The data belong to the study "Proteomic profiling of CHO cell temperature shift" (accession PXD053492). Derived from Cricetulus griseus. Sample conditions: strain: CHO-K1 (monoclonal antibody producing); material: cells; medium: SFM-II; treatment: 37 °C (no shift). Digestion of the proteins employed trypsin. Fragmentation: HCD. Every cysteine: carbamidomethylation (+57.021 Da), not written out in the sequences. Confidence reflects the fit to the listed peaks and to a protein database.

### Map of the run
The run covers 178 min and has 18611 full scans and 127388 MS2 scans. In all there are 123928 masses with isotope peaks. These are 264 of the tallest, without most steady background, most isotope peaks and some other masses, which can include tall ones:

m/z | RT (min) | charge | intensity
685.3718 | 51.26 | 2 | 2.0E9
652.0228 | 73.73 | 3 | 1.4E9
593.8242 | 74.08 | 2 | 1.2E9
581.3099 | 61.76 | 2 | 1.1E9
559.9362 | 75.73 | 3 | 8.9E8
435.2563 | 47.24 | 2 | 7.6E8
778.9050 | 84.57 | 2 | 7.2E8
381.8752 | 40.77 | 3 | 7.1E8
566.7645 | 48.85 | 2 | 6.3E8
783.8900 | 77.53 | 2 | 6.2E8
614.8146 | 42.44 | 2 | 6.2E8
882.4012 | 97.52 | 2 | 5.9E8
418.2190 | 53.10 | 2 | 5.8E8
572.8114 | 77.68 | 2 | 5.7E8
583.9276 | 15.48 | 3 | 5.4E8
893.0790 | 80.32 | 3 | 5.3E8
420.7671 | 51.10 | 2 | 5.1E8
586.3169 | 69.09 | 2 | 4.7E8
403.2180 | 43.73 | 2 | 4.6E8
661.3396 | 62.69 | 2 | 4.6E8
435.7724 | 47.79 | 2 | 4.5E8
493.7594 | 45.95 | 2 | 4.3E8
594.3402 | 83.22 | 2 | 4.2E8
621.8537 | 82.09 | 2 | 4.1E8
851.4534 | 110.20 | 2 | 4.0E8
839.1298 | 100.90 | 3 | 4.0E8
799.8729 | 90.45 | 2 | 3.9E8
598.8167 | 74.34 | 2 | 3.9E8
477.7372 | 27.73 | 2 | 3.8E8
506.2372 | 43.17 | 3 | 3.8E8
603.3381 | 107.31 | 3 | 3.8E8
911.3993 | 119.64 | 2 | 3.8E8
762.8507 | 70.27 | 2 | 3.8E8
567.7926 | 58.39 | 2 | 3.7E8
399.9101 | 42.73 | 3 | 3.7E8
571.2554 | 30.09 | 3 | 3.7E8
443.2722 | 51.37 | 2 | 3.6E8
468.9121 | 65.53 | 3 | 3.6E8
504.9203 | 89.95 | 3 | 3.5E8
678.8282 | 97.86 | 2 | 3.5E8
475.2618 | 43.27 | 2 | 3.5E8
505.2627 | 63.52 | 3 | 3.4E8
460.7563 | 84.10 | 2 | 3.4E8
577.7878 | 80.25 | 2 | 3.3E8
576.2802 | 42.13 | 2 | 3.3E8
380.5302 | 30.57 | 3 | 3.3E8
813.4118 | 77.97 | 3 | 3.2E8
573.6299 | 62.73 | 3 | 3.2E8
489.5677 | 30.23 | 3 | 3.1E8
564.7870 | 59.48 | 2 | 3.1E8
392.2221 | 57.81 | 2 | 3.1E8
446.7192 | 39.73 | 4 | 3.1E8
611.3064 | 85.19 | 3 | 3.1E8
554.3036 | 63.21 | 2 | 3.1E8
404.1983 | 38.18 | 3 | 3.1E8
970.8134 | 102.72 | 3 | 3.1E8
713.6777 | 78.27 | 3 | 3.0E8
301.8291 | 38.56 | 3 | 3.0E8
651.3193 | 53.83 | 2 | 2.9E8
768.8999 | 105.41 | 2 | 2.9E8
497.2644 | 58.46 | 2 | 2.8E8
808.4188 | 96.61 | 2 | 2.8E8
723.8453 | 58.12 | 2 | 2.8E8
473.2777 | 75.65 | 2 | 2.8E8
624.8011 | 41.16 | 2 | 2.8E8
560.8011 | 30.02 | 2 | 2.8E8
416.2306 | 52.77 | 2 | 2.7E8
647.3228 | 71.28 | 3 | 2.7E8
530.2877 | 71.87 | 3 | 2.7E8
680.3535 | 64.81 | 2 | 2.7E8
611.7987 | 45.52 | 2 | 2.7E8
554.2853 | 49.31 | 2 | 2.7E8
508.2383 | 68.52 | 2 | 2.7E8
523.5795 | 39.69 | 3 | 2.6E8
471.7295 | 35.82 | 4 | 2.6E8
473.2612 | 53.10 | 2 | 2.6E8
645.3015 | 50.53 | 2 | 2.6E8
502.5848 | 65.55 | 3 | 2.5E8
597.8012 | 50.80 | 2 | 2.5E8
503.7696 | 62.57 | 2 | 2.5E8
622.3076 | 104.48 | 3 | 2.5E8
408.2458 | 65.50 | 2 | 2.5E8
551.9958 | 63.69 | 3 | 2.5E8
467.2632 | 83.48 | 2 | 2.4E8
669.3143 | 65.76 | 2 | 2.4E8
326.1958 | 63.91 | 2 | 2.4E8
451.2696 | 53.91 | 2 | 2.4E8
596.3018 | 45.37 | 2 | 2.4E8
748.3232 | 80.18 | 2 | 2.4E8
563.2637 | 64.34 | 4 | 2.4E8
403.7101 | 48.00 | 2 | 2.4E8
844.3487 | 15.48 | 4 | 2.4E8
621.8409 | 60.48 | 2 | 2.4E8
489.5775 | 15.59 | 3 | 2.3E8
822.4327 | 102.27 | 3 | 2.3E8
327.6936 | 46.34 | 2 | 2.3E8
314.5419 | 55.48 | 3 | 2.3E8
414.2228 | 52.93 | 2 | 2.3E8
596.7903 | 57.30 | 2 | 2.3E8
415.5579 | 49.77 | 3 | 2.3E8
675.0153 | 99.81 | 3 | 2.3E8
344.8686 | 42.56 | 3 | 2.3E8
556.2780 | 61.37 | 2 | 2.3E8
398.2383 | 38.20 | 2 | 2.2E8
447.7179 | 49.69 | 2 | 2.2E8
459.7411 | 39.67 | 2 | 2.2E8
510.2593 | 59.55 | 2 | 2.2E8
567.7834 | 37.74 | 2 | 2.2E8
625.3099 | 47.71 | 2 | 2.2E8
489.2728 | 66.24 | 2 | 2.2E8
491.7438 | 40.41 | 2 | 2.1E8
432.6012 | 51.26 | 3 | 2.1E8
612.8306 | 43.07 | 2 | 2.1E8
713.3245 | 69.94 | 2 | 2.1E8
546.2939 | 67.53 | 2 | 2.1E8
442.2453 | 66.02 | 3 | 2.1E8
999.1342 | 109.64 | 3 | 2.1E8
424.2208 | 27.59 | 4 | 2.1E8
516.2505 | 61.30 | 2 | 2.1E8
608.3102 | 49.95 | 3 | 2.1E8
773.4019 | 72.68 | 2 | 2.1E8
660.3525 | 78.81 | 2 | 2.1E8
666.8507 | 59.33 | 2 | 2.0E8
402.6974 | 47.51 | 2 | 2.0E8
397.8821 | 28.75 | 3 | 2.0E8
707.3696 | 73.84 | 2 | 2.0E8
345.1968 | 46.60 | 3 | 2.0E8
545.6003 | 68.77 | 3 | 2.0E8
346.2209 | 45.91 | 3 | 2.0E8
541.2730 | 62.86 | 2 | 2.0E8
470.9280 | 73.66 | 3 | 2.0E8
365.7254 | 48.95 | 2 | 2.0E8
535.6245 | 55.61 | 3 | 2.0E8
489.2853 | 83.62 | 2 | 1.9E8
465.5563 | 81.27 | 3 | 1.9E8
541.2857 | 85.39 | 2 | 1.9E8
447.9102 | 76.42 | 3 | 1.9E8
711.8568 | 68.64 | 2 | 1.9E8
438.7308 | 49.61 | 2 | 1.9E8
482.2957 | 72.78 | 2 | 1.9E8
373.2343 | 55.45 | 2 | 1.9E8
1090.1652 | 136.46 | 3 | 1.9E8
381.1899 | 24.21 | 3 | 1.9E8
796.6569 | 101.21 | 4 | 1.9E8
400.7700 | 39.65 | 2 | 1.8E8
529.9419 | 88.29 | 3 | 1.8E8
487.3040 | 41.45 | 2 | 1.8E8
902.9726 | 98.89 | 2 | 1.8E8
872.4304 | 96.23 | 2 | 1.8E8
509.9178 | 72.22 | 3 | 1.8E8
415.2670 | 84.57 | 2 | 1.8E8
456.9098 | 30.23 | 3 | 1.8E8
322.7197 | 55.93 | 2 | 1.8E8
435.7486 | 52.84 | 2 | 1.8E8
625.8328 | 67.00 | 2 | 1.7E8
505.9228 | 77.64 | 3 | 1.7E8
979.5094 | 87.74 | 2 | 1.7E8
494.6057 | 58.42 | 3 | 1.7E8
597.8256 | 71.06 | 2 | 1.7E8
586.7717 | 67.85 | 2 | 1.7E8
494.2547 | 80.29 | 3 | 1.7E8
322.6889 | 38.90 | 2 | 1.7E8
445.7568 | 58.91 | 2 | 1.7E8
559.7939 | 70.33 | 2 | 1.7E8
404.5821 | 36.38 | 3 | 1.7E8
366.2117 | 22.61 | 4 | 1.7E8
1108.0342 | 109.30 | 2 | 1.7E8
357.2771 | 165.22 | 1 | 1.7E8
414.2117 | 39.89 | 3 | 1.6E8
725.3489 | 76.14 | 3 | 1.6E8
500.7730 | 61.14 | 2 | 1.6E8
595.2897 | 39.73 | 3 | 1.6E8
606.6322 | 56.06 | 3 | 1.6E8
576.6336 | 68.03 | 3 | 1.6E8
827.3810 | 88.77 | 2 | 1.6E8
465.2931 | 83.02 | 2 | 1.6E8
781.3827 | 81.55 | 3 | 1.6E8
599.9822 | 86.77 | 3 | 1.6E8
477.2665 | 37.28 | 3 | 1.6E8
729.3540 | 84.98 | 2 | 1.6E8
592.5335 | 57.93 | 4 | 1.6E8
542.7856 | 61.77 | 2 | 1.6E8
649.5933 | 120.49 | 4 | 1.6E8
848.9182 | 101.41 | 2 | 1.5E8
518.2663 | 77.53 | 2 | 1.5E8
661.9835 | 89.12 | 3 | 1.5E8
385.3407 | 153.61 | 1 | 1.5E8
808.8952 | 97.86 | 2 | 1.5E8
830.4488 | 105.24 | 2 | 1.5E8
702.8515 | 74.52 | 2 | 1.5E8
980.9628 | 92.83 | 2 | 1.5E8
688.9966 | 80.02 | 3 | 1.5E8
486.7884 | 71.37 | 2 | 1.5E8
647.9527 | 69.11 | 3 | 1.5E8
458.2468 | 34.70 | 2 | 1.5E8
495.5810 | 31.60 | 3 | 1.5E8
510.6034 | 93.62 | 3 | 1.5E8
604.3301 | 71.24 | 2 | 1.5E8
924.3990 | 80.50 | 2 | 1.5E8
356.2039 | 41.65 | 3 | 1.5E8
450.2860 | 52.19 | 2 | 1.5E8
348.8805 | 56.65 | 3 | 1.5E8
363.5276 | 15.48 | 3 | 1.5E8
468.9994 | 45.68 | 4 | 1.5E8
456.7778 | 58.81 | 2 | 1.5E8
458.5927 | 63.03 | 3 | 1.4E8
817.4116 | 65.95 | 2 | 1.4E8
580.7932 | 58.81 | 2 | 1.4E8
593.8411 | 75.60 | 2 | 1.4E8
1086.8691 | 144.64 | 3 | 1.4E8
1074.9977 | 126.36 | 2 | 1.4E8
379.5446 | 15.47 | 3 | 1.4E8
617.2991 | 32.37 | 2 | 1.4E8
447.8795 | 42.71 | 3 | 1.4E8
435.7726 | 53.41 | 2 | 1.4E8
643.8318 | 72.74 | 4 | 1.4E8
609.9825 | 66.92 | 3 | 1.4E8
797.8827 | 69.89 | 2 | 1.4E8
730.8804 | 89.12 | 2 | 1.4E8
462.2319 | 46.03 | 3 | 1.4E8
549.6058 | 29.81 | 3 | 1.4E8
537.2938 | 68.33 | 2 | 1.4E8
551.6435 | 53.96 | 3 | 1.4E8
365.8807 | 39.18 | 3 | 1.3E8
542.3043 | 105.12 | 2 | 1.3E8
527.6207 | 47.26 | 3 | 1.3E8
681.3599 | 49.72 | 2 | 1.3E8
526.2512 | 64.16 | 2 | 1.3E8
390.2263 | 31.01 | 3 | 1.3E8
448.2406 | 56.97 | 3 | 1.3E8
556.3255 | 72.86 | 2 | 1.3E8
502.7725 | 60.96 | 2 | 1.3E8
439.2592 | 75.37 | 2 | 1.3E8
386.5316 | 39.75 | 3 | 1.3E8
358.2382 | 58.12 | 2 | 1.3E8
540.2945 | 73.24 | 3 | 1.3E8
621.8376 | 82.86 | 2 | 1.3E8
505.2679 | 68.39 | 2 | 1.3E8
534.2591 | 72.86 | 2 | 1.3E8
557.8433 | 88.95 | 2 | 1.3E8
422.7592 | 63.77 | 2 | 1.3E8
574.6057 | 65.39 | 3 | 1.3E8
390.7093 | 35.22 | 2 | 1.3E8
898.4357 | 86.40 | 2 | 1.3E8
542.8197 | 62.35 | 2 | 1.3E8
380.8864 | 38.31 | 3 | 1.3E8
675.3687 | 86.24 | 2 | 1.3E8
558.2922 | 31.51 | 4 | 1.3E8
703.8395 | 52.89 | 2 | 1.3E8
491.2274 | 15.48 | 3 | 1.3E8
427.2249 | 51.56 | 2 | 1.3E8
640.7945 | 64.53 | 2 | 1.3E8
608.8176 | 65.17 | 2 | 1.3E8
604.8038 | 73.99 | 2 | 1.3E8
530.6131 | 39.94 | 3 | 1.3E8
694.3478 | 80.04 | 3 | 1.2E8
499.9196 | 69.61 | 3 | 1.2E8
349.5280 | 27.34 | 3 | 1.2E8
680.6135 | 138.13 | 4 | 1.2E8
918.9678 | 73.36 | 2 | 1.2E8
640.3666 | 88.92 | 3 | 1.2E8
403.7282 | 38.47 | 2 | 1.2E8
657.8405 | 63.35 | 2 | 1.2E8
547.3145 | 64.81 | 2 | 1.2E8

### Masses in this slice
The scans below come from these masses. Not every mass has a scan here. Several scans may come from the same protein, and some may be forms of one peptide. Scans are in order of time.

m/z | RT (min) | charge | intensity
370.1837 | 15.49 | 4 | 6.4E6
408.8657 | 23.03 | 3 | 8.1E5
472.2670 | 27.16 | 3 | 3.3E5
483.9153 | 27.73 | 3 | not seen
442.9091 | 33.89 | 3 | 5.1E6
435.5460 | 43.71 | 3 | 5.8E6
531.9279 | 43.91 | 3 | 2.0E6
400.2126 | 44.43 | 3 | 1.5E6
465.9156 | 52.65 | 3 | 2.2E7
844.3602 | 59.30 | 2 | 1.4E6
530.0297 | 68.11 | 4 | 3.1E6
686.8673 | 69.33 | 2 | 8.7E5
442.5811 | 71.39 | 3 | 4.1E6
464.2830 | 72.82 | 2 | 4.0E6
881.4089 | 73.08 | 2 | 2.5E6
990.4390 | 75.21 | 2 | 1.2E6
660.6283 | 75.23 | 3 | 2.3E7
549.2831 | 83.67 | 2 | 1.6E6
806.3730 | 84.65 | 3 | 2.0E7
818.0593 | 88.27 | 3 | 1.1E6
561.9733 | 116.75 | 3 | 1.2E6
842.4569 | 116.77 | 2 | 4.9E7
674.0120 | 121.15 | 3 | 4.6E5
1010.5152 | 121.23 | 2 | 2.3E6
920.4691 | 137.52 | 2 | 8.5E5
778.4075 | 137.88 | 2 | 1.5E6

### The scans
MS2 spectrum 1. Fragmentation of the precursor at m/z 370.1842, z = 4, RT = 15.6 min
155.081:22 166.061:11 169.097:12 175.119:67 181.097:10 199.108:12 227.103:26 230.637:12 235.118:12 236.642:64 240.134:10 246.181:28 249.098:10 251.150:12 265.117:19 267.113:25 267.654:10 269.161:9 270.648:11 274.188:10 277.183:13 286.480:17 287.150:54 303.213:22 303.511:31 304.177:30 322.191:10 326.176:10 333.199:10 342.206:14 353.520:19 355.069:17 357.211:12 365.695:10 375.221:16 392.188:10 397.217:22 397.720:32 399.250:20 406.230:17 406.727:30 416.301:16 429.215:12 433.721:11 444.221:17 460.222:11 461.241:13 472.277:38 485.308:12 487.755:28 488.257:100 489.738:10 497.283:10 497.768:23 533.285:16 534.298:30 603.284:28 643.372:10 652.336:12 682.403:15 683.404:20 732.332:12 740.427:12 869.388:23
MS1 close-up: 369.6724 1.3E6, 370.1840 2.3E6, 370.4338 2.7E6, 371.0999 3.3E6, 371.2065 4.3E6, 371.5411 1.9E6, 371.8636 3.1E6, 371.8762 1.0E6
Proposed peptide: FRPSDEHHPEVK
Conf.: 0.99
Source protein: Phospholysine phosphohistidine inorganic pyrophosphate phosphatase (Lhpp, A0A8C2MTG4)
Marked peaks:
ion	m/z
y2 +VK	246.181
y3 +E	375.221
y4 +P	472.277
y4(2+)	236.642
y10(3+)	392.188
y11(3+) +R	444.221
b2 +FR	304.177
b4 +PS	488.257
b5 +D	603.284
b6 +E	732.332
b7 +H	869.388
y3-H2O	357.211
y7-H2O(2+)	429.215
b2-NH3	287.150

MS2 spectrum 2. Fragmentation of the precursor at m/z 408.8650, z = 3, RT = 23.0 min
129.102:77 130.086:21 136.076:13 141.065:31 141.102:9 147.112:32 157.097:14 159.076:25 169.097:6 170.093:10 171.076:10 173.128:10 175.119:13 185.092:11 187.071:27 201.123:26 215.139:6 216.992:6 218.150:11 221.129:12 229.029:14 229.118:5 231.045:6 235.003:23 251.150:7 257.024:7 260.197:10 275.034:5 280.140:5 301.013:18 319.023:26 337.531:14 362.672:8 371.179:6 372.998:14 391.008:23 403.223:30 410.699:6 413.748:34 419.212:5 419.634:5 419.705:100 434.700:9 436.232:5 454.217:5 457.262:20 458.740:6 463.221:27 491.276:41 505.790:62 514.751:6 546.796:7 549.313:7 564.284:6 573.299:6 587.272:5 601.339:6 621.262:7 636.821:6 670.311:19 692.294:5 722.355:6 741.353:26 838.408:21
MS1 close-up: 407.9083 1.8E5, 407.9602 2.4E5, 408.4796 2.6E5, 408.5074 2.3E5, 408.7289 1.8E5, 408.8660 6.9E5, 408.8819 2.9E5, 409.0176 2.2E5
Proposed peptide: ADLSPAGHEEAK
Conf.: 0.99
Source protein: Phosphoglycerate mutase (Pgam1, A0A8C2QCM0)
Marked peaks:
ion	m/z
y1 +K	147.112
y2 +A	218.150
y6	670.311
y7 +A	741.353
y7(2+)	371.179
y8 +P	838.408
y8(2+)	419.705
y9(2+) +S	463.221
b2 +AD	187.071
y1-H2O	129.102
y1-NH3	130.086
y2-NH3	201.123
y8-H2O(2+)	410.699
y9-H2O(2+)	454.217
a2	159.076
int PAGHEE	621.262

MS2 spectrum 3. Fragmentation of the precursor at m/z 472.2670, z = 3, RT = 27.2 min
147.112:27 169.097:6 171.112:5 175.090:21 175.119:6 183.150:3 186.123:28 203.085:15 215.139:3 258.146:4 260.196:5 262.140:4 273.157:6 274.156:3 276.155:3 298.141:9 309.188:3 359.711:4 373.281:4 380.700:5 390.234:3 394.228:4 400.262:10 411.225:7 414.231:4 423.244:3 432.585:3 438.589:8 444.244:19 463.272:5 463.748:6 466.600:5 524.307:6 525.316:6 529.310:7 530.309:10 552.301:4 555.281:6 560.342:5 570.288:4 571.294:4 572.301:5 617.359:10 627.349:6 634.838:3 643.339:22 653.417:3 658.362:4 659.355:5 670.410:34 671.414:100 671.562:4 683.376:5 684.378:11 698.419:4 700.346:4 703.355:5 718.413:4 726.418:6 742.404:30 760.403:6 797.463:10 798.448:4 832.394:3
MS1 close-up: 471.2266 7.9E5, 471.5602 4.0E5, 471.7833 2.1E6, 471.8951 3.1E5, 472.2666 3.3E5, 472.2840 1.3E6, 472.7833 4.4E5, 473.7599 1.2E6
Proposed peptide: TPIKDAATGAVKDK
Conf.: 0.99
Source protein: Very long-chain specific acyl-CoA dehydrogenase, mitochondrial (Acadvl, G3GYA2)
Marked peaks:
ion	m/z
y1 +K	147.112
y2 +D	262.140
y3 +K	390.234
y5 +AV	560.342
y6 +G	617.359
y6(2+)	309.188
y7 +T	718.413
y7(2+)	359.711
y11(2+)	552.301
b8	798.448
b10(2+) +GA	463.748
b13(2+) +VKD	634.838
a2	171.112
precursor-NH3(3+)	466.600
Likely interfering peptide: SGKPAELLK, charge 2, m/z 471.78; its peaks: y2 260.196, b3 273.157, y3 373.281, b6 570.288, y6 670.410, b7 683.376

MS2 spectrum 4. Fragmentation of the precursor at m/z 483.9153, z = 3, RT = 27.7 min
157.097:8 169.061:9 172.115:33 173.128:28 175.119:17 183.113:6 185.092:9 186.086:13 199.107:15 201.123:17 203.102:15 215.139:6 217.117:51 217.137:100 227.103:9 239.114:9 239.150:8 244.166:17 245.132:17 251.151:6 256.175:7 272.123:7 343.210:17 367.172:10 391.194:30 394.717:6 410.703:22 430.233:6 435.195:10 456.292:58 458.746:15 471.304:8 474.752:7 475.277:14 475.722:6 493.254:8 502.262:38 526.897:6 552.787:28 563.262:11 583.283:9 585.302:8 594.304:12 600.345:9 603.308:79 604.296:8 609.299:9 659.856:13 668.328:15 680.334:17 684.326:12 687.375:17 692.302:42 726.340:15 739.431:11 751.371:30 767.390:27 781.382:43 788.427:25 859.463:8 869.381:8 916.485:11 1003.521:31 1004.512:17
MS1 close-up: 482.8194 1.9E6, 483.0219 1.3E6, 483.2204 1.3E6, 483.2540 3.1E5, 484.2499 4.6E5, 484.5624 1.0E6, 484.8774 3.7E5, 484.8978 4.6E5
Proposed peptide: MITTSGATSEKPAR
Conf.: 0.99
Source protein: Mitogen-activated protein kinase kinase kinase 7 (Map3k7, A0A9J7FFS7)
Marked peaks:
ion	m/z
y1 +R	175.119
y3 +PA	343.210
y4 +K	471.304
y5 +E	600.345
y6 +S	687.375
y7 +T	788.427
y7(2+)	394.717
y8 +A	859.463
y8(2+)	430.233
y9 +G	916.485
y9(2+)	458.746
y10 +S	1003.521
y10(2+)	502.262
y11(2+) +T	552.787
y12(2+) +T	603.308
y13(2+) +I	659.856
b2 +MI	245.132
y10-H2O(2+)	493.254
y12-H2O(2+)	594.304
a2	217.137

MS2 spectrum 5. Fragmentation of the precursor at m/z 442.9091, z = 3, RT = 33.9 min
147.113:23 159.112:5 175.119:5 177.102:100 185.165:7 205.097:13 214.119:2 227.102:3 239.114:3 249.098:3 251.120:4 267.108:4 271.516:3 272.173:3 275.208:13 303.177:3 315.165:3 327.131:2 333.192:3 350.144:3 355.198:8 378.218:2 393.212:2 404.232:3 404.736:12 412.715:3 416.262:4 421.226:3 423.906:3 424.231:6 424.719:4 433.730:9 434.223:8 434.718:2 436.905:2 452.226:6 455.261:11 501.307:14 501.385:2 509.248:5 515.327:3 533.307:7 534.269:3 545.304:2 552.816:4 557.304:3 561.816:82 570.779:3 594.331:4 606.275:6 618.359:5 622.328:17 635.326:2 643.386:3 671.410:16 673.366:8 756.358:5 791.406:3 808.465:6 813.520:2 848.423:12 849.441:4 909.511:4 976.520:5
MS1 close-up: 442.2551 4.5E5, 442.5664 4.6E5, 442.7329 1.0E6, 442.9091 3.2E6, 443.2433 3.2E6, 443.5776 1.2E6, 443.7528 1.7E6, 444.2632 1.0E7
Proposed peptide: GFGGVTHGLPEKK
Conf.: 0.99
Source protein: Very long-chain specific acyl-CoA dehydrogenase, mitochondrial (Acadvl, G3GYA2)
Marked peaks:
ion	m/z
y1 +K	147.113
y2 +K	275.208
y4 +PE	501.307
y6 +GL	671.410
y7 +H	808.465
y7(2+)	404.736
y8 +T	909.511
y8(2+)	455.261
y10(2+) +GV	533.307
y11(2+) +G	561.816
y12(3+) +F	423.906
b2 +GF	205.097
y11-H2O(2+)	552.816
a2	177.102
precursor-H2O(3+)	436.905
int GGV	214.119
int PE	227.102
int TH	239.114
int GGVT	315.165
int PEK	355.198

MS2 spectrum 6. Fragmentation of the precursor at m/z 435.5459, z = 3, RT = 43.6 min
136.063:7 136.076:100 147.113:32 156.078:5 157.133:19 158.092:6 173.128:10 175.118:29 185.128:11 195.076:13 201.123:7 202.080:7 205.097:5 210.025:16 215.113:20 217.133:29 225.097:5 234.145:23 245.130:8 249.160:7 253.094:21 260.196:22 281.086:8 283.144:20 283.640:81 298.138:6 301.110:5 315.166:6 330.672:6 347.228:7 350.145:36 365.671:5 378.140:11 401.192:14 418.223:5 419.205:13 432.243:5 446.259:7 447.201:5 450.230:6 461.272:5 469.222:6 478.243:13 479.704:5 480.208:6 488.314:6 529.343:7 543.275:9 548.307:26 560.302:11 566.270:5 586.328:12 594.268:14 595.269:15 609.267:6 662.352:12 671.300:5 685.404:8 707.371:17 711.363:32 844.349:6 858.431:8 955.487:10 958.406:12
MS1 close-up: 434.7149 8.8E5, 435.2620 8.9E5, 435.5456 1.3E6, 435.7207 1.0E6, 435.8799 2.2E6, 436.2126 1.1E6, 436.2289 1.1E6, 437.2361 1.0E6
Proposed peptide: PDHPFYSNISK
Conf.: 0.99
Source protein: Phosphoglycerate mutase (Pgam1, A0A8C2QCM0)
Marked peaks:
ion	m/z
y1 +K	147.113
y2 +S	234.145
y3 +I	347.228
y4 +N	461.272
y5 +S	548.307
y6 +Y	711.363
y7 +F	858.431
y8 +P	955.487
y8(2+)	478.243
b3 +PDH	350.145
b4 +P	447.201
b5 +F	594.268
b7 +YS	844.349
b8 +N	958.406
b8(2+)	479.704
b2-H2O	195.076
a4	419.205
a5	566.270
int SNI	315.166
int PFYSN	609.267
Y immonium	136.076
b8(2+) M+1	480.208

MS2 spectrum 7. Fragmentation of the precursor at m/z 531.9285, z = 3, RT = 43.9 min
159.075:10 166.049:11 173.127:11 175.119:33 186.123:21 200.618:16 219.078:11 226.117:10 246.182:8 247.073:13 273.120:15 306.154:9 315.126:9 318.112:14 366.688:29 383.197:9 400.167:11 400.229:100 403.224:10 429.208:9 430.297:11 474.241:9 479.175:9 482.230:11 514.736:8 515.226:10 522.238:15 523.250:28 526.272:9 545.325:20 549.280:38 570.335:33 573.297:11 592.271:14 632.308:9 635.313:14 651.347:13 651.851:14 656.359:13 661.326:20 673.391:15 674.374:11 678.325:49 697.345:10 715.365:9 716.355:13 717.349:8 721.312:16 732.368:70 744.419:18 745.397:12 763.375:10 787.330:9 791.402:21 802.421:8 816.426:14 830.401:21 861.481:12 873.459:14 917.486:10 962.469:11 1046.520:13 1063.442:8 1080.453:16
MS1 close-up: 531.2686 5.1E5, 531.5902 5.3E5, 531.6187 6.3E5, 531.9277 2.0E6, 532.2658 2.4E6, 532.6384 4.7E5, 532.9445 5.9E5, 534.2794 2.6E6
Proposed peptide: NKGEYEEAQDAIVK
Conf.: 0.90
Source protein: DNA mismatch repair protein (Msh2, A0A8C2QPM9)
Marked peaks:
ion	m/z
y2 +VK	246.182
y4 +AI	430.297
y5 +D	545.325
y6 +Q	673.391
y7 +A	744.419
y8 +E	873.459
b4	429.208
b5 +Y	592.271
b6 +E	721.312
y6-NH3	656.359
b2-NH3	226.117
Likely interfering peptide: KYGVVEGKPLSEMR, charge 3, m/z 531.62; its peaks: y1 175.119, y5 635.313, y6 732.368, b8 861.481, y8 917.486, y9 1046.520

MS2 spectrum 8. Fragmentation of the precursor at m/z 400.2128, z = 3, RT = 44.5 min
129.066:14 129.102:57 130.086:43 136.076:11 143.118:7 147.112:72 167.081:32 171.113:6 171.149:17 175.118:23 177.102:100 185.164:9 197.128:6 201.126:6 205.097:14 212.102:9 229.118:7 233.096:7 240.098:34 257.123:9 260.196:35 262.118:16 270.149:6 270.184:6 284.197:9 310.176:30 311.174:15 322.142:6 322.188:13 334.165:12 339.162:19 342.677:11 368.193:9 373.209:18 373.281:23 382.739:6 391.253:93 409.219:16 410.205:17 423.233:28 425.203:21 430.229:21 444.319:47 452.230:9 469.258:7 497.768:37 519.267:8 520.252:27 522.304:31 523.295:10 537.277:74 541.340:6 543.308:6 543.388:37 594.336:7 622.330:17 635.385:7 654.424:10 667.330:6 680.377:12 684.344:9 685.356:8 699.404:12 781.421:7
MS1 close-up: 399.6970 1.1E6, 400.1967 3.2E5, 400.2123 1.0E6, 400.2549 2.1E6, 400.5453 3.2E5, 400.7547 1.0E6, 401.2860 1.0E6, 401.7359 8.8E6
Against scan 5, the neutral mass is about 128.09 Da lighter. Shared peaks include scan 5's b2 and y1. Shifted by that mass, divided by the ion's charge: scan 5's y4 to 373.209 (y3 here), y7 to 680.377 (y6 here), y8 to 781.421 (y7 here), y10(2+) to 469.258 (y9(2+) here), y11(2+) to 497.768 (y10(2+) here).
Proposed peptide: GFGGVTHGLPEK
Conf.: 0.98
Source protein: Very long-chain specific acyl-CoA dehydrogenase, mitochondrial (Acadvl, G3GYA2)
Marked peaks:
ion	m/z
y1 +K	147.112
y3 +PE	373.209
y5 +GL	543.308
y6 +H	680.377
y7 +T	781.421
y9(2+) +GV	469.258
y10(2+) +G	497.768
b2 +GF	205.097
b3 +G	262.118
y1-H2O	129.102
y1-NH3	130.086
a2	177.102
int THGL	409.219

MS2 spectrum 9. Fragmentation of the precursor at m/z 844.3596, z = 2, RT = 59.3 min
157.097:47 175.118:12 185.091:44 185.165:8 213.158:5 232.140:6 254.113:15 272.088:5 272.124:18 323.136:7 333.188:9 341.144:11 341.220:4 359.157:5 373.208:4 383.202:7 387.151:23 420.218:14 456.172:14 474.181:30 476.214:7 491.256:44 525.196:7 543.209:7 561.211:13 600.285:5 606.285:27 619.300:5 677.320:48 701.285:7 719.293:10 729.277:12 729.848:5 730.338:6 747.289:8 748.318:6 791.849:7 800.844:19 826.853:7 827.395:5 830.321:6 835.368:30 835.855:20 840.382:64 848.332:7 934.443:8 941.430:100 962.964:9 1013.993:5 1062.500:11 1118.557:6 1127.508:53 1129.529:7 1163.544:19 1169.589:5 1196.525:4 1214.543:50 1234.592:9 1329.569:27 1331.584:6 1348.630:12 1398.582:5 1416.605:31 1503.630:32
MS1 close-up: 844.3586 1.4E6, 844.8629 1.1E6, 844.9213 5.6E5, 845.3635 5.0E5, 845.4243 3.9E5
Proposed peptide: SPSSDSWTYADASTGR
Conf.: 0.99
Source protein: ADP-ribosylation factor GTPase-activating protein 1 (Arfgap1, A0A9J7JU57)
Marked peaks:
ion	m/z
y1 +R	175.118
y2 +G	232.140
y3 +T	333.188
y4 +S	420.218
y5 +A	491.256
y6 +D	606.285
y7 +A	677.320
y8 +Y	840.382
y9 +T	941.430
y10 +W	1127.508
y11 +S	1214.543
y12 +D	1329.569
y13 +S	1416.605
y14 +S	1503.630
y15(2+) +P	800.844
b2 +SP	185.091
b3 +S	272.124
b4 +S	359.157
b5 +D	474.181
b6 +S	561.211
b7 +W	747.289
b8 +T	848.332
y11-H2O	1196.525
y13-H2O	1398.582
y15-H2O(2+)	791.849
b3-H2O	254.113
b4-H2O	341.144
b5-H2O	456.172
b6-H2O	543.209
b7-H2O	729.277
b8-H2O	830.321
a2	157.097
a7	719.293
precursor-NH3(2+)	835.855
int PSSD	387.151

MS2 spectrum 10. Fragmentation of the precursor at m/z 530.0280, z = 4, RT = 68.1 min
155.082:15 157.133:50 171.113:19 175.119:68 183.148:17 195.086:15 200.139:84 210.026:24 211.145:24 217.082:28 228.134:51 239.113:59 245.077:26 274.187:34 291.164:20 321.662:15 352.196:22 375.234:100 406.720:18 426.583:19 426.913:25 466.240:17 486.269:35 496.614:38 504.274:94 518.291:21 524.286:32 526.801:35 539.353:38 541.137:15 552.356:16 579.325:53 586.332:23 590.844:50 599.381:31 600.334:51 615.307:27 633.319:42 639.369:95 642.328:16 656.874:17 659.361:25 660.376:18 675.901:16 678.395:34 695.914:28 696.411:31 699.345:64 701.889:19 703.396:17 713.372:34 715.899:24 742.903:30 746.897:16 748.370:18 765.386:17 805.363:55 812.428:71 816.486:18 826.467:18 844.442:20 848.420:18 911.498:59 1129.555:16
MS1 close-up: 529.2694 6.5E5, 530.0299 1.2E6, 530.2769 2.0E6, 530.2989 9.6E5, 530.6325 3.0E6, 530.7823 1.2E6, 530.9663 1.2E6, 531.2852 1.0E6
Proposed peptide: NLKPVKPM(+15.99)QFLGDEETVR
Conf.: 0.99
Source protein: Phosphoglycerate mutase (Pgam1, A0A8C2QCM0)
Marked peaks:
ion	m/z
y1 +R	175.119
y2 +V	274.187
y3 +T	375.234
y4 +E	504.274
y5 +E	633.319
y7 +GD	805.363
b2 +NL	228.134
b5 +KPV	552.356
b9(2+)	526.801
b10(2+) +F	600.334
b11(2+) +L	656.874
b13(2+) +GD	742.903
b16(3+) +EET	615.307
y4-H2O	486.269
b9-NH3(2+)	518.291
a2	200.139

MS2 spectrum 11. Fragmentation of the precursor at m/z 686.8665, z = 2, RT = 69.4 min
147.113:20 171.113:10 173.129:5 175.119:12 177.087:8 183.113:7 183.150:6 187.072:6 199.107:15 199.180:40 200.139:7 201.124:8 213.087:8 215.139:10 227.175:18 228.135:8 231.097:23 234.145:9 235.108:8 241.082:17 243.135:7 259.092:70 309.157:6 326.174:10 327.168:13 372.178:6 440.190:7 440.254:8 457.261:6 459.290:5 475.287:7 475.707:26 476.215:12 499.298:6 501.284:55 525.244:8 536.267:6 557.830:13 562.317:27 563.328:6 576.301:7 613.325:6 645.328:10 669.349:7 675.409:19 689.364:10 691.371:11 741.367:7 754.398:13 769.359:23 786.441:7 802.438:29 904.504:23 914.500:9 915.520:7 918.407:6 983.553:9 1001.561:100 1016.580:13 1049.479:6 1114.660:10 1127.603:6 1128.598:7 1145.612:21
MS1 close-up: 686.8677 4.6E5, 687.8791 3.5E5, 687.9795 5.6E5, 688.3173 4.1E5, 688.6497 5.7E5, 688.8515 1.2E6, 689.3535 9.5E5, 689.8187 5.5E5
Proposed peptide: EELPTQISSLQK
Conf.: 0.99
Source protein: Ras suppressor protein 1 (Rsu1, G3HN65)
Marked peaks:
ion	m/z
y1 +K	147.113
y4 +SLQ	475.287
y5 +S	562.317
y6 +I	675.409
y8 +TQ	904.504
y9 +P	1001.561
y9(2+)	501.284
y10 +L	1114.660
y10(2+)	557.830
b2 +EE	259.092
b3 +L	372.178
y7-NH3	786.441
y9-H2O	983.553
b2-H2O	241.082
a2	231.097
int PT-CO	171.113
int IS-CO	173.129
int IS-H2O	183.113
int PT	199.107
int IS	201.124
int EL-CO	215.139
int EL	243.135
int PTQ-H2O	309.157
int PTQ	327.168

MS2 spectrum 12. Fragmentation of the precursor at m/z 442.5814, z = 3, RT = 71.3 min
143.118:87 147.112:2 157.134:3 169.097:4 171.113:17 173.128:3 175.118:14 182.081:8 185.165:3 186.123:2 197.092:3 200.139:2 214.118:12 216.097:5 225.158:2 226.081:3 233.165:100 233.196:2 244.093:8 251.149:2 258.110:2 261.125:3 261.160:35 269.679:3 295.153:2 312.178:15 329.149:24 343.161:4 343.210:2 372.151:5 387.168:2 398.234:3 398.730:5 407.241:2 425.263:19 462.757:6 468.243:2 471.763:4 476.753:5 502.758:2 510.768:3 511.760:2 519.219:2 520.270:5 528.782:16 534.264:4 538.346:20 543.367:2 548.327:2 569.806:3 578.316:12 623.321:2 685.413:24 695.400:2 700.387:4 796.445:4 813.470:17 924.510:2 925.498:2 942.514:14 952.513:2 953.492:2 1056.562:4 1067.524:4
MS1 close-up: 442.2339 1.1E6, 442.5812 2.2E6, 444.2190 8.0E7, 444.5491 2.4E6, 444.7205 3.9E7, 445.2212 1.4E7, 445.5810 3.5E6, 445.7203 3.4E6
Proposed peptide: GIVNEQFLLHR
Conf.: 0.99
Source protein: Very long-chain specific acyl-CoA dehydrogenase, mitochondrial (Acadvl, G3GYA2)
Marked peaks:
ion	m/z
y1 +R	175.118
y2 +H	312.178
y3 +L	425.263
y4 +L	538.346
y4(2+)	269.679
y5 +F	685.413
y5(2+)	343.210
y6 +Q	813.470
y6(2+)	407.241
y7 +E	942.514
y7(2+)	471.763
y8 +N	1056.562
y8(2+)	528.782
y9(2+) +V	578.316
b2 +GI	171.113
y2-NH3	295.153
y4-NH3(2+)	261.160
y6-NH3	796.445
y6-NH3(2+)	398.730
y7-H2O	924.510
y7-H2O(2+)	462.757
y8-NH3(2+)	520.270
y9-NH3(2+)	569.806
b6-H2O	623.321
a2	143.118
int VN-CO	186.123
int VN	214.118
int NE-CO	216.097
int NE-H2O	226.081
int NE	244.093
int LH	251.149
int EQ	258.110
int VNE	343.161
int NEQ	372.151
int NEQF	519.219

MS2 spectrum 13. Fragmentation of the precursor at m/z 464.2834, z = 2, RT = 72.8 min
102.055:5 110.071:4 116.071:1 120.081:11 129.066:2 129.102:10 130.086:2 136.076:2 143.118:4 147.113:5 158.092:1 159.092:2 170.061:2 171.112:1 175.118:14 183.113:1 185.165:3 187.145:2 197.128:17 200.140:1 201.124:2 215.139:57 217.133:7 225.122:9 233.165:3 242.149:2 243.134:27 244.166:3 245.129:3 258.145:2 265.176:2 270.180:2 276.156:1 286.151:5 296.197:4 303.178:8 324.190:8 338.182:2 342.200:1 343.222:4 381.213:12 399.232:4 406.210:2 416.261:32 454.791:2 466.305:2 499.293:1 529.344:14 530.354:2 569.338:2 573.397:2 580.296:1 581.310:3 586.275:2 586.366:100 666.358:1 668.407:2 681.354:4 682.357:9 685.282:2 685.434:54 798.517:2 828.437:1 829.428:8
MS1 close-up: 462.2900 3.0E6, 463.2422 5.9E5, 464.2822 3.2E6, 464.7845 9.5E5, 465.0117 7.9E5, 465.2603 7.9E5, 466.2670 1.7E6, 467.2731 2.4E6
Proposed peptide: ELVGLLQR
Conf.: 0.99
Source protein: Phospholysine phosphohistidine inorganic pyrophosphate phosphatase (Lhpp, A0A8C2MTG4)
Marked peaks:
ion	m/z
y1 +R	175.118
y2 +Q	303.178
y3 +L	416.261
y4 +L	529.344
y4(2+)	265.176
y5 +G	586.366
y6 +V	685.434
y6(2+)	343.222
y7 +L	798.517
b2 +EL	243.134
b3 +V	342.200
y1-NH3	158.092
y2-NH3	286.151
y5-NH3	569.338
y6-NH3	668.407
b2-H2O	225.122
b3-H2O	324.190
b4-H2O	381.213
a1	102.055
a2	215.139
int GL-CO	143.118
int GL	171.112
int LQ	242.149
int LVG	270.180

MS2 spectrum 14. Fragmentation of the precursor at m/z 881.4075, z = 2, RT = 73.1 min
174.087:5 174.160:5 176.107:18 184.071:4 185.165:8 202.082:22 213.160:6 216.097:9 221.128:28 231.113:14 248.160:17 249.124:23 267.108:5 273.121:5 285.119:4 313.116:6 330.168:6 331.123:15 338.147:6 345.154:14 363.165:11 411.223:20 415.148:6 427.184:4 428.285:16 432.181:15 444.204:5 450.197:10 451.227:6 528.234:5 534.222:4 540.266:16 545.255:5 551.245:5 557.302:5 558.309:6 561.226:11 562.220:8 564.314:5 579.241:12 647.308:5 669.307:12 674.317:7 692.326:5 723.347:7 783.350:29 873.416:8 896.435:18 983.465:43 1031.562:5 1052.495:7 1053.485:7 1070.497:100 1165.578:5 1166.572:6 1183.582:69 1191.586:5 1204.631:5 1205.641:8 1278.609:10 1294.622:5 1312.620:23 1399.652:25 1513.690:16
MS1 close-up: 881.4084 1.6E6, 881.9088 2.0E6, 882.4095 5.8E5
Proposed peptide: FTNSELSSLNEEYTK
Conf.: 0.99
Source protein: DNA mismatch repair protein (Msh2, A0A8C2QPM9)
Marked peaks:
ion	m/z
y2 +TK	248.160
y3 +Y	411.223
y4 +E	540.266
y5 +E	669.307
y6 +N	783.350
y7 +L	896.435
y8 +S	983.465
y9 +S	1070.497
y10 +L	1183.582
y11 +E	1312.620
y12 +S	1399.652
y13 +N	1513.690
b2 +FT	249.124
b3 +N	363.165
b4 +S	450.197
b5 +E	579.241
b6 +L	692.326
y9-H2O	1052.495
y10-H2O	1165.578
y11-H2O	1294.622
b2-H2O	231.113
b3-H2O	345.154
b5-H2O	561.226
b6-H2O	674.317
a2	221.128
a5	551.245
int NS-CO	174.087
int NS-H2O	184.071
int NS	202.082
int TN	216.097
int NSE-H2O	313.116
int SEL	330.168
int NSE	331.123
int NSEL	444.204
y10-H2O M+1	1166.572

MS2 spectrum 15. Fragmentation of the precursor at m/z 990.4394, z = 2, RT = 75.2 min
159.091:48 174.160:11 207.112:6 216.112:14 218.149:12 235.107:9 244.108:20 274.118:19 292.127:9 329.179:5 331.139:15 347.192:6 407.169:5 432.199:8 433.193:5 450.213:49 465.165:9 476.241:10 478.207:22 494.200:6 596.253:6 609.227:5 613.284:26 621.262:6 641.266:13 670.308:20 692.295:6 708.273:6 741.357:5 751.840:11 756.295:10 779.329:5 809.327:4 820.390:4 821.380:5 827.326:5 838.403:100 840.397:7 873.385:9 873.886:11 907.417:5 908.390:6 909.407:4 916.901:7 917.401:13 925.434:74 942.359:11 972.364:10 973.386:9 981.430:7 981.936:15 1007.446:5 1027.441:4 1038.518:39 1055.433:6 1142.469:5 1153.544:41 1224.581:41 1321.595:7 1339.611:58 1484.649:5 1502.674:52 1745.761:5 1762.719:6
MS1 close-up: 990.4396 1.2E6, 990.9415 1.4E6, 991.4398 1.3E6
Against scan 2, this peptide measures about 755.29 Da heavier. The peaks in common include that scan's y2, y6, y7 and y8. Shifted by that mass: that scan's b2 to 942.359 (b8 here).
Proposed peptide: FSGWYDADLSPAGHEEAK
Conf.: 0.99
Source protein: Phosphoglycerate mutase (Pgam1, A0A8C2QCM0)
Marked peaks:
ion	m/z
y2 +AK	218.149
y3 +E	347.192
y4 +E	476.241
y5 +H	613.284
y6 +G	670.308
y7 +A	741.357
y8 +P	838.403
y9 +S	925.434
y10 +L	1038.518
y11 +D	1153.544
y12 +A	1224.581
y13 +D	1339.611
y14 +Y	1502.674
y14(2+)	751.840
y16 +GW	1745.761
y16(2+)	873.385
y17(2+) +S	916.901
b2 +FS	235.107
b3 +G	292.127
b4 +W	478.207
b5 +Y	641.266
b6 +D	756.295
b7 +A	827.326
b8 +D	942.359
b9 +L	1055.433
b10 +S	1142.469
b16	1762.719
b17(2+) +A	917.401
y3-H2O	329.179
y8-H2O	820.390
y8-NH3	821.380
y9-H2O	907.417
y13-H2O	1321.595
y14-H2O	1484.649
b3-H2O	274.118
b7-H2O	809.327
b17-H2O(2+)	908.390
a2	207.112
a4	450.213
a9	1027.441
precursor-H2O(2+)	981.430
precursor-NH3(2+)	981.936
int GW-CO	216.112
int GW	244.108
int SGW	331.139
int GWY	407.169
int SGWY	494.200
int PAGHEE	621.262
W immonium	159.091
y16(2+) M+1	873.886

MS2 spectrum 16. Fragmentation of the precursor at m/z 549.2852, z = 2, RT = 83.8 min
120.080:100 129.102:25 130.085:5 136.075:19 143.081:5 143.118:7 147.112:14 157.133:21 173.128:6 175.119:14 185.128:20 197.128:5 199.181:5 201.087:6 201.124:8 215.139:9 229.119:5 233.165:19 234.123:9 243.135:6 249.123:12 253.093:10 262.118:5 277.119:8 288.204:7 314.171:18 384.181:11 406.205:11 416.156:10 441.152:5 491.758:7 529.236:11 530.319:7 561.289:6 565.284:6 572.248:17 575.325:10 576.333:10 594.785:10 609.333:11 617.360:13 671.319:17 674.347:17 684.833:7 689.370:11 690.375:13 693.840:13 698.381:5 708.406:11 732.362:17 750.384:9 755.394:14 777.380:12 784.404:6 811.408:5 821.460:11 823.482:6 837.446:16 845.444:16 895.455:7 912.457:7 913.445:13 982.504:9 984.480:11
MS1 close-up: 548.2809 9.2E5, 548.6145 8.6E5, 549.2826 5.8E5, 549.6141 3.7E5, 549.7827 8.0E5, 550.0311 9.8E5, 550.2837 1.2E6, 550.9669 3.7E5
Proposed peptide: LAEIVGMHDL
Conf.: 0.99
Source protein: Very long-chain specific acyl-CoA dehydrogenase, mitochondrial (Acadvl, G3GYA2)
Marked peaks:
ion	m/z
y5	572.248
y6 +V	671.319
y7 +I	784.404
y8 +E	913.445
y9 +A	984.480
b2 +LA	185.128
b3 +E	314.171
y2-H2O	229.119
a2	157.133

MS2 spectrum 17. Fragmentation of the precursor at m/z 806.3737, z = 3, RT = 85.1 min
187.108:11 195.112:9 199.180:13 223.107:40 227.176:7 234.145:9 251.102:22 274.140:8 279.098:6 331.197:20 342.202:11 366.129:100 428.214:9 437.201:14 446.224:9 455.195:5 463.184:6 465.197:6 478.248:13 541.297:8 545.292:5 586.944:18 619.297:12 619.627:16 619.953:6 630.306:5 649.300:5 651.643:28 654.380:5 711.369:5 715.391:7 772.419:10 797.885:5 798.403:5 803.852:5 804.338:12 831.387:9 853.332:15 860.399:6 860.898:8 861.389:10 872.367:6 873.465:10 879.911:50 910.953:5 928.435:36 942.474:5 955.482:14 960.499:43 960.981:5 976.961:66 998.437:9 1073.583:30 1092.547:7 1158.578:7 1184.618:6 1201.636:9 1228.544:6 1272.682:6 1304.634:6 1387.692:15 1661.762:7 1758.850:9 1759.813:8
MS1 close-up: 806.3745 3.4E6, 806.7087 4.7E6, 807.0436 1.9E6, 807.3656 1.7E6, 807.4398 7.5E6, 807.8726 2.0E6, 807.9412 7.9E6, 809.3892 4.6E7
Compared with scan 6, this peptide measures about 1112.48 Da heavier. Shared peaks include scan 6's y2, y6, y8 and y8(2+).
Proposed peptide: SYDVPPPPMEPDHPFYSNISK
Conf.: 0.99
Source protein: Phosphoglycerate mutase (Pgam1, A0A8C2QCM0)
Marked peaks:
ion	m/z
y2 +SK	234.145
y6	711.369
y8 +PF	955.482
y8(2+)	478.248
y9 +H	1092.547
y11 +PD	1304.634
y14 +PME	1661.762
y14(2+)	831.387
y15(2+) +P	879.911
y16(2+) +P	928.435
y17(2+) +P	976.961
b2 +SY	251.102
b3 +D	366.129
b4 +V	465.197
a2	223.107
a4	437.201
int PP	195.112
int YD	279.098
int PPME	455.195
int PPPPME	649.300

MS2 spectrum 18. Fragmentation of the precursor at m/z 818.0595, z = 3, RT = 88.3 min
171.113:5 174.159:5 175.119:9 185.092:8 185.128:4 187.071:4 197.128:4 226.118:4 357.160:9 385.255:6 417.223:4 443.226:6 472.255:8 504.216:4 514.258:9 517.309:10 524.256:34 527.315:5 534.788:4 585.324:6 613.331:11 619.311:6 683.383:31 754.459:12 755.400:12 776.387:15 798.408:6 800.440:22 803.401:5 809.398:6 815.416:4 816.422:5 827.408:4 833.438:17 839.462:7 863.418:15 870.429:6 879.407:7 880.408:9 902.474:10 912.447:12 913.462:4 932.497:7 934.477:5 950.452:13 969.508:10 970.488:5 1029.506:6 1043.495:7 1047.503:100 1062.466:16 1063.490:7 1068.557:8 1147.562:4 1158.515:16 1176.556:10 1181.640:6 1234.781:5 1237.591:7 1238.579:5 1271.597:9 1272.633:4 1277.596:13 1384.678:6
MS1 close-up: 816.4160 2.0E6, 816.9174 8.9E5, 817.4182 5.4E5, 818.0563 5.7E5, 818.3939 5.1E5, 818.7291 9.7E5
Proposed peptide: VASGQAVAAFCLTEPSSGSDAASIR
Conf.: 0.99
Source protein: Very long-chain specific acyl-CoA dehydrogenase, mitochondrial (Acadvl, G3GYA2)
Marked peaks:
ion	m/z
y1 +R	175.119
y5	517.309
y8 +GSD	776.387
y9 +S	863.418
y10 +S	950.452
y11 +P	1047.503
y11(2+)	524.256
y12 +E	1176.556
y13 +T	1277.596
b2 +VA	171.113
b5 +SGQ	443.226
b6 +A	514.258
b7 +V	613.331
b9 +AA	755.400
b10 +F	902.474
int PS	185.092
int DA	187.071

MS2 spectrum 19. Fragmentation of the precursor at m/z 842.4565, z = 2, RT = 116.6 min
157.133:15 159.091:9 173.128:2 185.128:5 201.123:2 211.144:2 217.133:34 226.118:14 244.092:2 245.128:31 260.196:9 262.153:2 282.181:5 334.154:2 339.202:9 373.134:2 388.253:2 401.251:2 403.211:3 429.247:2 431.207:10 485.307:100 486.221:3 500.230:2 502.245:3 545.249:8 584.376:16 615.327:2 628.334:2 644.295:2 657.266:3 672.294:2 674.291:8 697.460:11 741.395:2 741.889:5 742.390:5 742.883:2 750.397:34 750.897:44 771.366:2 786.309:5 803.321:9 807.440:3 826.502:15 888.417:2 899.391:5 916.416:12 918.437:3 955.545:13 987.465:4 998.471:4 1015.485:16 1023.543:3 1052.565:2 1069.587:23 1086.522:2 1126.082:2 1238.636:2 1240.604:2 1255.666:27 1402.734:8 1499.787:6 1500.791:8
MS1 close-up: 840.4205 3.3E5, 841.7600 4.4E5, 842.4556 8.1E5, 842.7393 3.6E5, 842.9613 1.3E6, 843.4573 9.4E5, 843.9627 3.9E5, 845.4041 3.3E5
Proposed peptide: ALPFWNEEIVPQIK
Conf.: 0.99
Source protein: Phosphoglycerate mutase (Pgam1, A0A8C2QCM0)
Marked peaks:
ion	m/z
y2 +IK	260.196
y3 +Q	388.253
y4 +P	485.307
y5 +V	584.376
y6 +I	697.460
y7 +E	826.502
y8 +E	955.545
y9 +N	1069.587
y10 +W	1255.666
y10(2+)	628.334
y11 +F	1402.734
y12 +P	1499.787
y12(2+)	750.397
b2 +AL	185.128
b3 +P	282.181
b4 +F	429.247
b5 +W	615.327
y9-NH3	1052.565
y10-NH3	1238.636
y12-H2O(2+)	741.395
y12-NH3(2+)	741.889
a2	157.133
a4	401.251
int LP	211.144
int PF-CO	217.133
int PQ	226.118
int NE	244.092
int PF	245.128
int FW	334.154
int PQI	339.202
int NEE	373.134
int PFW	431.207
int NEEI	486.221
int PFWN	545.249
int PFWNE	674.291
W immonium	159.091
y12-NH3(2+) M+1	742.390
y12(2+) M+1	750.897
y12 M+1	1500.791

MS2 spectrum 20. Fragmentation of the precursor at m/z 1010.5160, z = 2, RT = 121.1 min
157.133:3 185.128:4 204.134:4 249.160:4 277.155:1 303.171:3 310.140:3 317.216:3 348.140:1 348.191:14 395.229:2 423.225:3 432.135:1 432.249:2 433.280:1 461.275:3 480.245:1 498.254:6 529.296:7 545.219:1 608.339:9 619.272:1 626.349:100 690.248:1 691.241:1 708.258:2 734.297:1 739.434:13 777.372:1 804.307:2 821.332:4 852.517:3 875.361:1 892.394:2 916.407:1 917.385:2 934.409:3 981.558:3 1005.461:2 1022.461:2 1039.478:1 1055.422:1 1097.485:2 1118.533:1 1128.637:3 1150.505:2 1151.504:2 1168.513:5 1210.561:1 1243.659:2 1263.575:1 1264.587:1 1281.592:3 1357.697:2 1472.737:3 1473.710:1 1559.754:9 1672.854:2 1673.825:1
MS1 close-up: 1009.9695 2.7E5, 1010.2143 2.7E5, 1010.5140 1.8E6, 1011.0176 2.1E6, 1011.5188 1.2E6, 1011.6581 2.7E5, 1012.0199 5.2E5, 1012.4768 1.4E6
Proposed peptide: ALYLSDNDFEILPPDIGK
Conf.: 0.99
Source protein: Ras suppressor protein 1 (Rsu1, G3HN65)
Marked peaks:
ion	m/z
y2 +GK	204.134
y3 +I	317.216
y4 +D	432.249
y5 +P	529.296
y6 +P	626.349
y7 +L	739.434
y8 +I	852.517
y9 +E	981.558
y10 +F	1128.637
y11 +D	1243.659
y12 +N	1357.697
y13 +D	1472.737
y14 +S	1559.754
y15 +L	1672.854
b2 +AL	185.128
b3 +Y	348.191
b4 +L	461.275
b7 +SDN	777.372
b8 +D	892.394
b9 +F	1039.478
b10 +E	1168.513
b11 +I	1281.592
y6-H2O	608.339
b10-H2O	1150.505
b11-H2O	1263.575
b13-H2O	1473.710
a2	157.133
a4	433.280
int LY-CO	249.160
int LY	277.155
int PPD	310.140
int LPPD	423.225
int SDND	432.135
int PPDIG	480.245
b10-H2O M+1	1151.504
b11-H2O M+1	1264.587

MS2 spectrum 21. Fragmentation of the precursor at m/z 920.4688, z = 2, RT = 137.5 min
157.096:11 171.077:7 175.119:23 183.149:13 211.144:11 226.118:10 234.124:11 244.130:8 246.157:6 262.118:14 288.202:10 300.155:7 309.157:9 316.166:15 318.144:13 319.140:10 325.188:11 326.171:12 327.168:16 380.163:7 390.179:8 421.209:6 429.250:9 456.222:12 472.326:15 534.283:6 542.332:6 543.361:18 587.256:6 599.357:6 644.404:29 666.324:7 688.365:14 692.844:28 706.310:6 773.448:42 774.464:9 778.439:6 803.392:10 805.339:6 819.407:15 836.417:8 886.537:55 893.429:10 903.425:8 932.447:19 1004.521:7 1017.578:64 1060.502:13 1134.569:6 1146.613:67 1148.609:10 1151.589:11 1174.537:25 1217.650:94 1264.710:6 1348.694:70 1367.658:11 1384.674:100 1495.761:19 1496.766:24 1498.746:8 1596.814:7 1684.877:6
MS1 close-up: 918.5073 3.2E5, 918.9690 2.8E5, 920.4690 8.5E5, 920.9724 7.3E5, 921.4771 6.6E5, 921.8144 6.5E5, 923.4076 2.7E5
Proposed peptide: GVSTFMAEMLETAAILR
Conf.: 0.99
Source protein: DNA mismatch repair protein (Msh2, A0A8C2QPM9)
Marked peaks:
ion	m/z
y1 +R	175.119
y2 +L	288.202
y4 +AI	472.326
y5 +A	543.361
y6 +T	644.404
y7 +E	773.448
y8 +L	886.537
y9 +M	1017.578
y10 +E	1146.613
y11 +A	1217.650
y12 +M	1348.694
y13 +F	1495.761
y14 +T	1596.814
b2 +GV	157.096
b3 +S	244.130
b3-H2O	226.118
b4-H2O	327.168
b8-H2O	805.339
int TFM	380.163
y13 M+1	1496.766

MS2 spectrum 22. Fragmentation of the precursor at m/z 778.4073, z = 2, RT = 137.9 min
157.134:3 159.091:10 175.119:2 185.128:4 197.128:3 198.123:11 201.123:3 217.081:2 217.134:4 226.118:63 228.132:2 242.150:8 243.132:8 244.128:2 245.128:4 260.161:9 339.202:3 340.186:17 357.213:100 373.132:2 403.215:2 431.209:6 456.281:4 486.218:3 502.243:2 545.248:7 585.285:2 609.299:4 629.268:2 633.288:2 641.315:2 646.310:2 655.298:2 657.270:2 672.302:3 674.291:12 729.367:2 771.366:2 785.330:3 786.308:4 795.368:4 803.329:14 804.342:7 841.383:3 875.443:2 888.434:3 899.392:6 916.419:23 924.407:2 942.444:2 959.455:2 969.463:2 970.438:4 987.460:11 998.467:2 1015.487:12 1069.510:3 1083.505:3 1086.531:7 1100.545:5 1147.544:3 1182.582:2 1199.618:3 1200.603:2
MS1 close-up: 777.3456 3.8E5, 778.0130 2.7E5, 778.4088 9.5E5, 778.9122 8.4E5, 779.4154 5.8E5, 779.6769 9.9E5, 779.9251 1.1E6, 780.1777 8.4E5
Relative to scan 19, the neutral mass is about 128.10 Da lighter. Recurring here: that scan's b2. Moved by the same mass: scan 19's y3 to 260.161 (y2 here), y4 to 357.213 (y3 here), y5 to 456.281 (y4 here).
Proposed peptide: ALPFWNEEIVPQI
Conf.: 0.99
Source protein: Phosphoglycerate mutase (Pgam1, A0A8C2QCM0)
Marked peaks:
ion	m/z
y2 +QI	260.161
y3 +P	357.213
y4 +V	456.281
b2 +AL	185.128
b6	729.367
b8 +EE	987.460
b9 +I	1100.545
b10 +V	1199.618
y2-H2O	242.150
y2-NH3	243.132
y3-H2O	339.202
y3-NH3	340.186
b7-NH3	841.383
b8-NH3	970.438
b9-NH3	1083.505
b10-NH3	1182.582
a2	157.134
int VP	197.128
int PQ-CO	198.123
int PF-CO	217.134
int PQ	226.118
int PF	245.128
int PFW	431.209
int NEEI	486.218
int PFWN	545.248
int PFWNE	674.291
W immonium	159.091

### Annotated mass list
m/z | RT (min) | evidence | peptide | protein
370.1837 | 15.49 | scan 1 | FRPSDEHHPEVK | Lhpp
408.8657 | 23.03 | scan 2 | ADLSPAGHEEAK | Pgam1
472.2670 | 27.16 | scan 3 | TPIKDAATGAVKDK | Acadvl
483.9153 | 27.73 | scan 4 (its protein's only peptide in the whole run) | MITTSGATSEKPAR | Map3k7 (rests on one peptide)
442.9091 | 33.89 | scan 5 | GFGGVTHGLPEKK | Acadvl
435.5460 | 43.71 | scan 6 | PDHPFYSNISK | Pgam1
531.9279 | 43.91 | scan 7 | NKGEYEEAQDAIVK | Msh2
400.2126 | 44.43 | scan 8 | GFGGVTHGLPEK | Acadvl
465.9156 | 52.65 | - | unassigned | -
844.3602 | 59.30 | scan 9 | SPSSDSWTYADASTGR | Arfgap1
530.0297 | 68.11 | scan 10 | NLKPVKPM(+15.99)QFLGDEETVR | Pgam1
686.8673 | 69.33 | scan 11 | EELPTQISSLQK | Rsu1
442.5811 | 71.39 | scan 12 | GIVNEQFLLHR | Acadvl
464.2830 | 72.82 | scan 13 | ELVGLLQR | Lhpp
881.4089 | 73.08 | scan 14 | FTNSELSSLNEEYTK | Msh2
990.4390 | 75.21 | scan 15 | FSGWYDADLSPAGHEEAK | Pgam1
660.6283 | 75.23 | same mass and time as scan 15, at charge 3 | FSGWYDADLSPAGHEEAK | Pgam1
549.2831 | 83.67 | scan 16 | LAEIVGMHDL | Acadvl
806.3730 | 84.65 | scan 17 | SYDVPPPPMEPDHPFYSNISK | Pgam1
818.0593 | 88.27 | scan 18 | VASGQAVAAFCLTEPSSGSDAASIR | Acadvl
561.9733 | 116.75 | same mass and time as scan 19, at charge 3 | ALPFWNEEIVPQIK | Pgam1
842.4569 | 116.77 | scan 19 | ALPFWNEEIVPQIK | Pgam1
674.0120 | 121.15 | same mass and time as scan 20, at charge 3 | ALYLSDNDFEILPPDIGK | Rsu1
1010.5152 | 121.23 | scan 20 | ALYLSDNDFEILPPDIGK | Rsu1
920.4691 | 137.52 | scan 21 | GVSTFMAEMLETAAILR | Msh2
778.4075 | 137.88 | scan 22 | ALPFWNEEIVPQI | Pgam1

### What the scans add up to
- Scans 1 and 13: 2 peptides of Phospholysine phosphohistidine inorganic pyrophosphate phosphatase (Lhpp, A0A8C2MTG4). These scans cover residues 63-70 and 238-249 of its 270 residues.
- Scans 2, 6, 10, 15, 17, 19 and 22: 7 peptides of Phosphoglycerate mutase (Pgam1, A0A8C2QCM0). These scans cover residues 22-39, 118-138, 163-176 and 223-240 of its 254 residues.
- Scans 3, 5, 8, 12, 16 and 18: 6 peptides of Very long-chain specific acyl-CoA dehydrogenase, mitochondrial (Acadvl, G3GYA2). These scans cover residues 160-169, 202-226, 262-275, 284-296 and 554-564 of its 652 residues.
- Scans 7, 14 and 21: 3 peptides of DNA mismatch repair protein (Msh2, A0A8C2QPM9). These scans cover residues 551-579 and 721-737 of its 934 residues.
- Scans 11 and 20: 2 peptides of Ras suppressor protein 1 (Rsu1, G3HN65). These scans cover residues 76-87 and 138-155 of its 277 residues.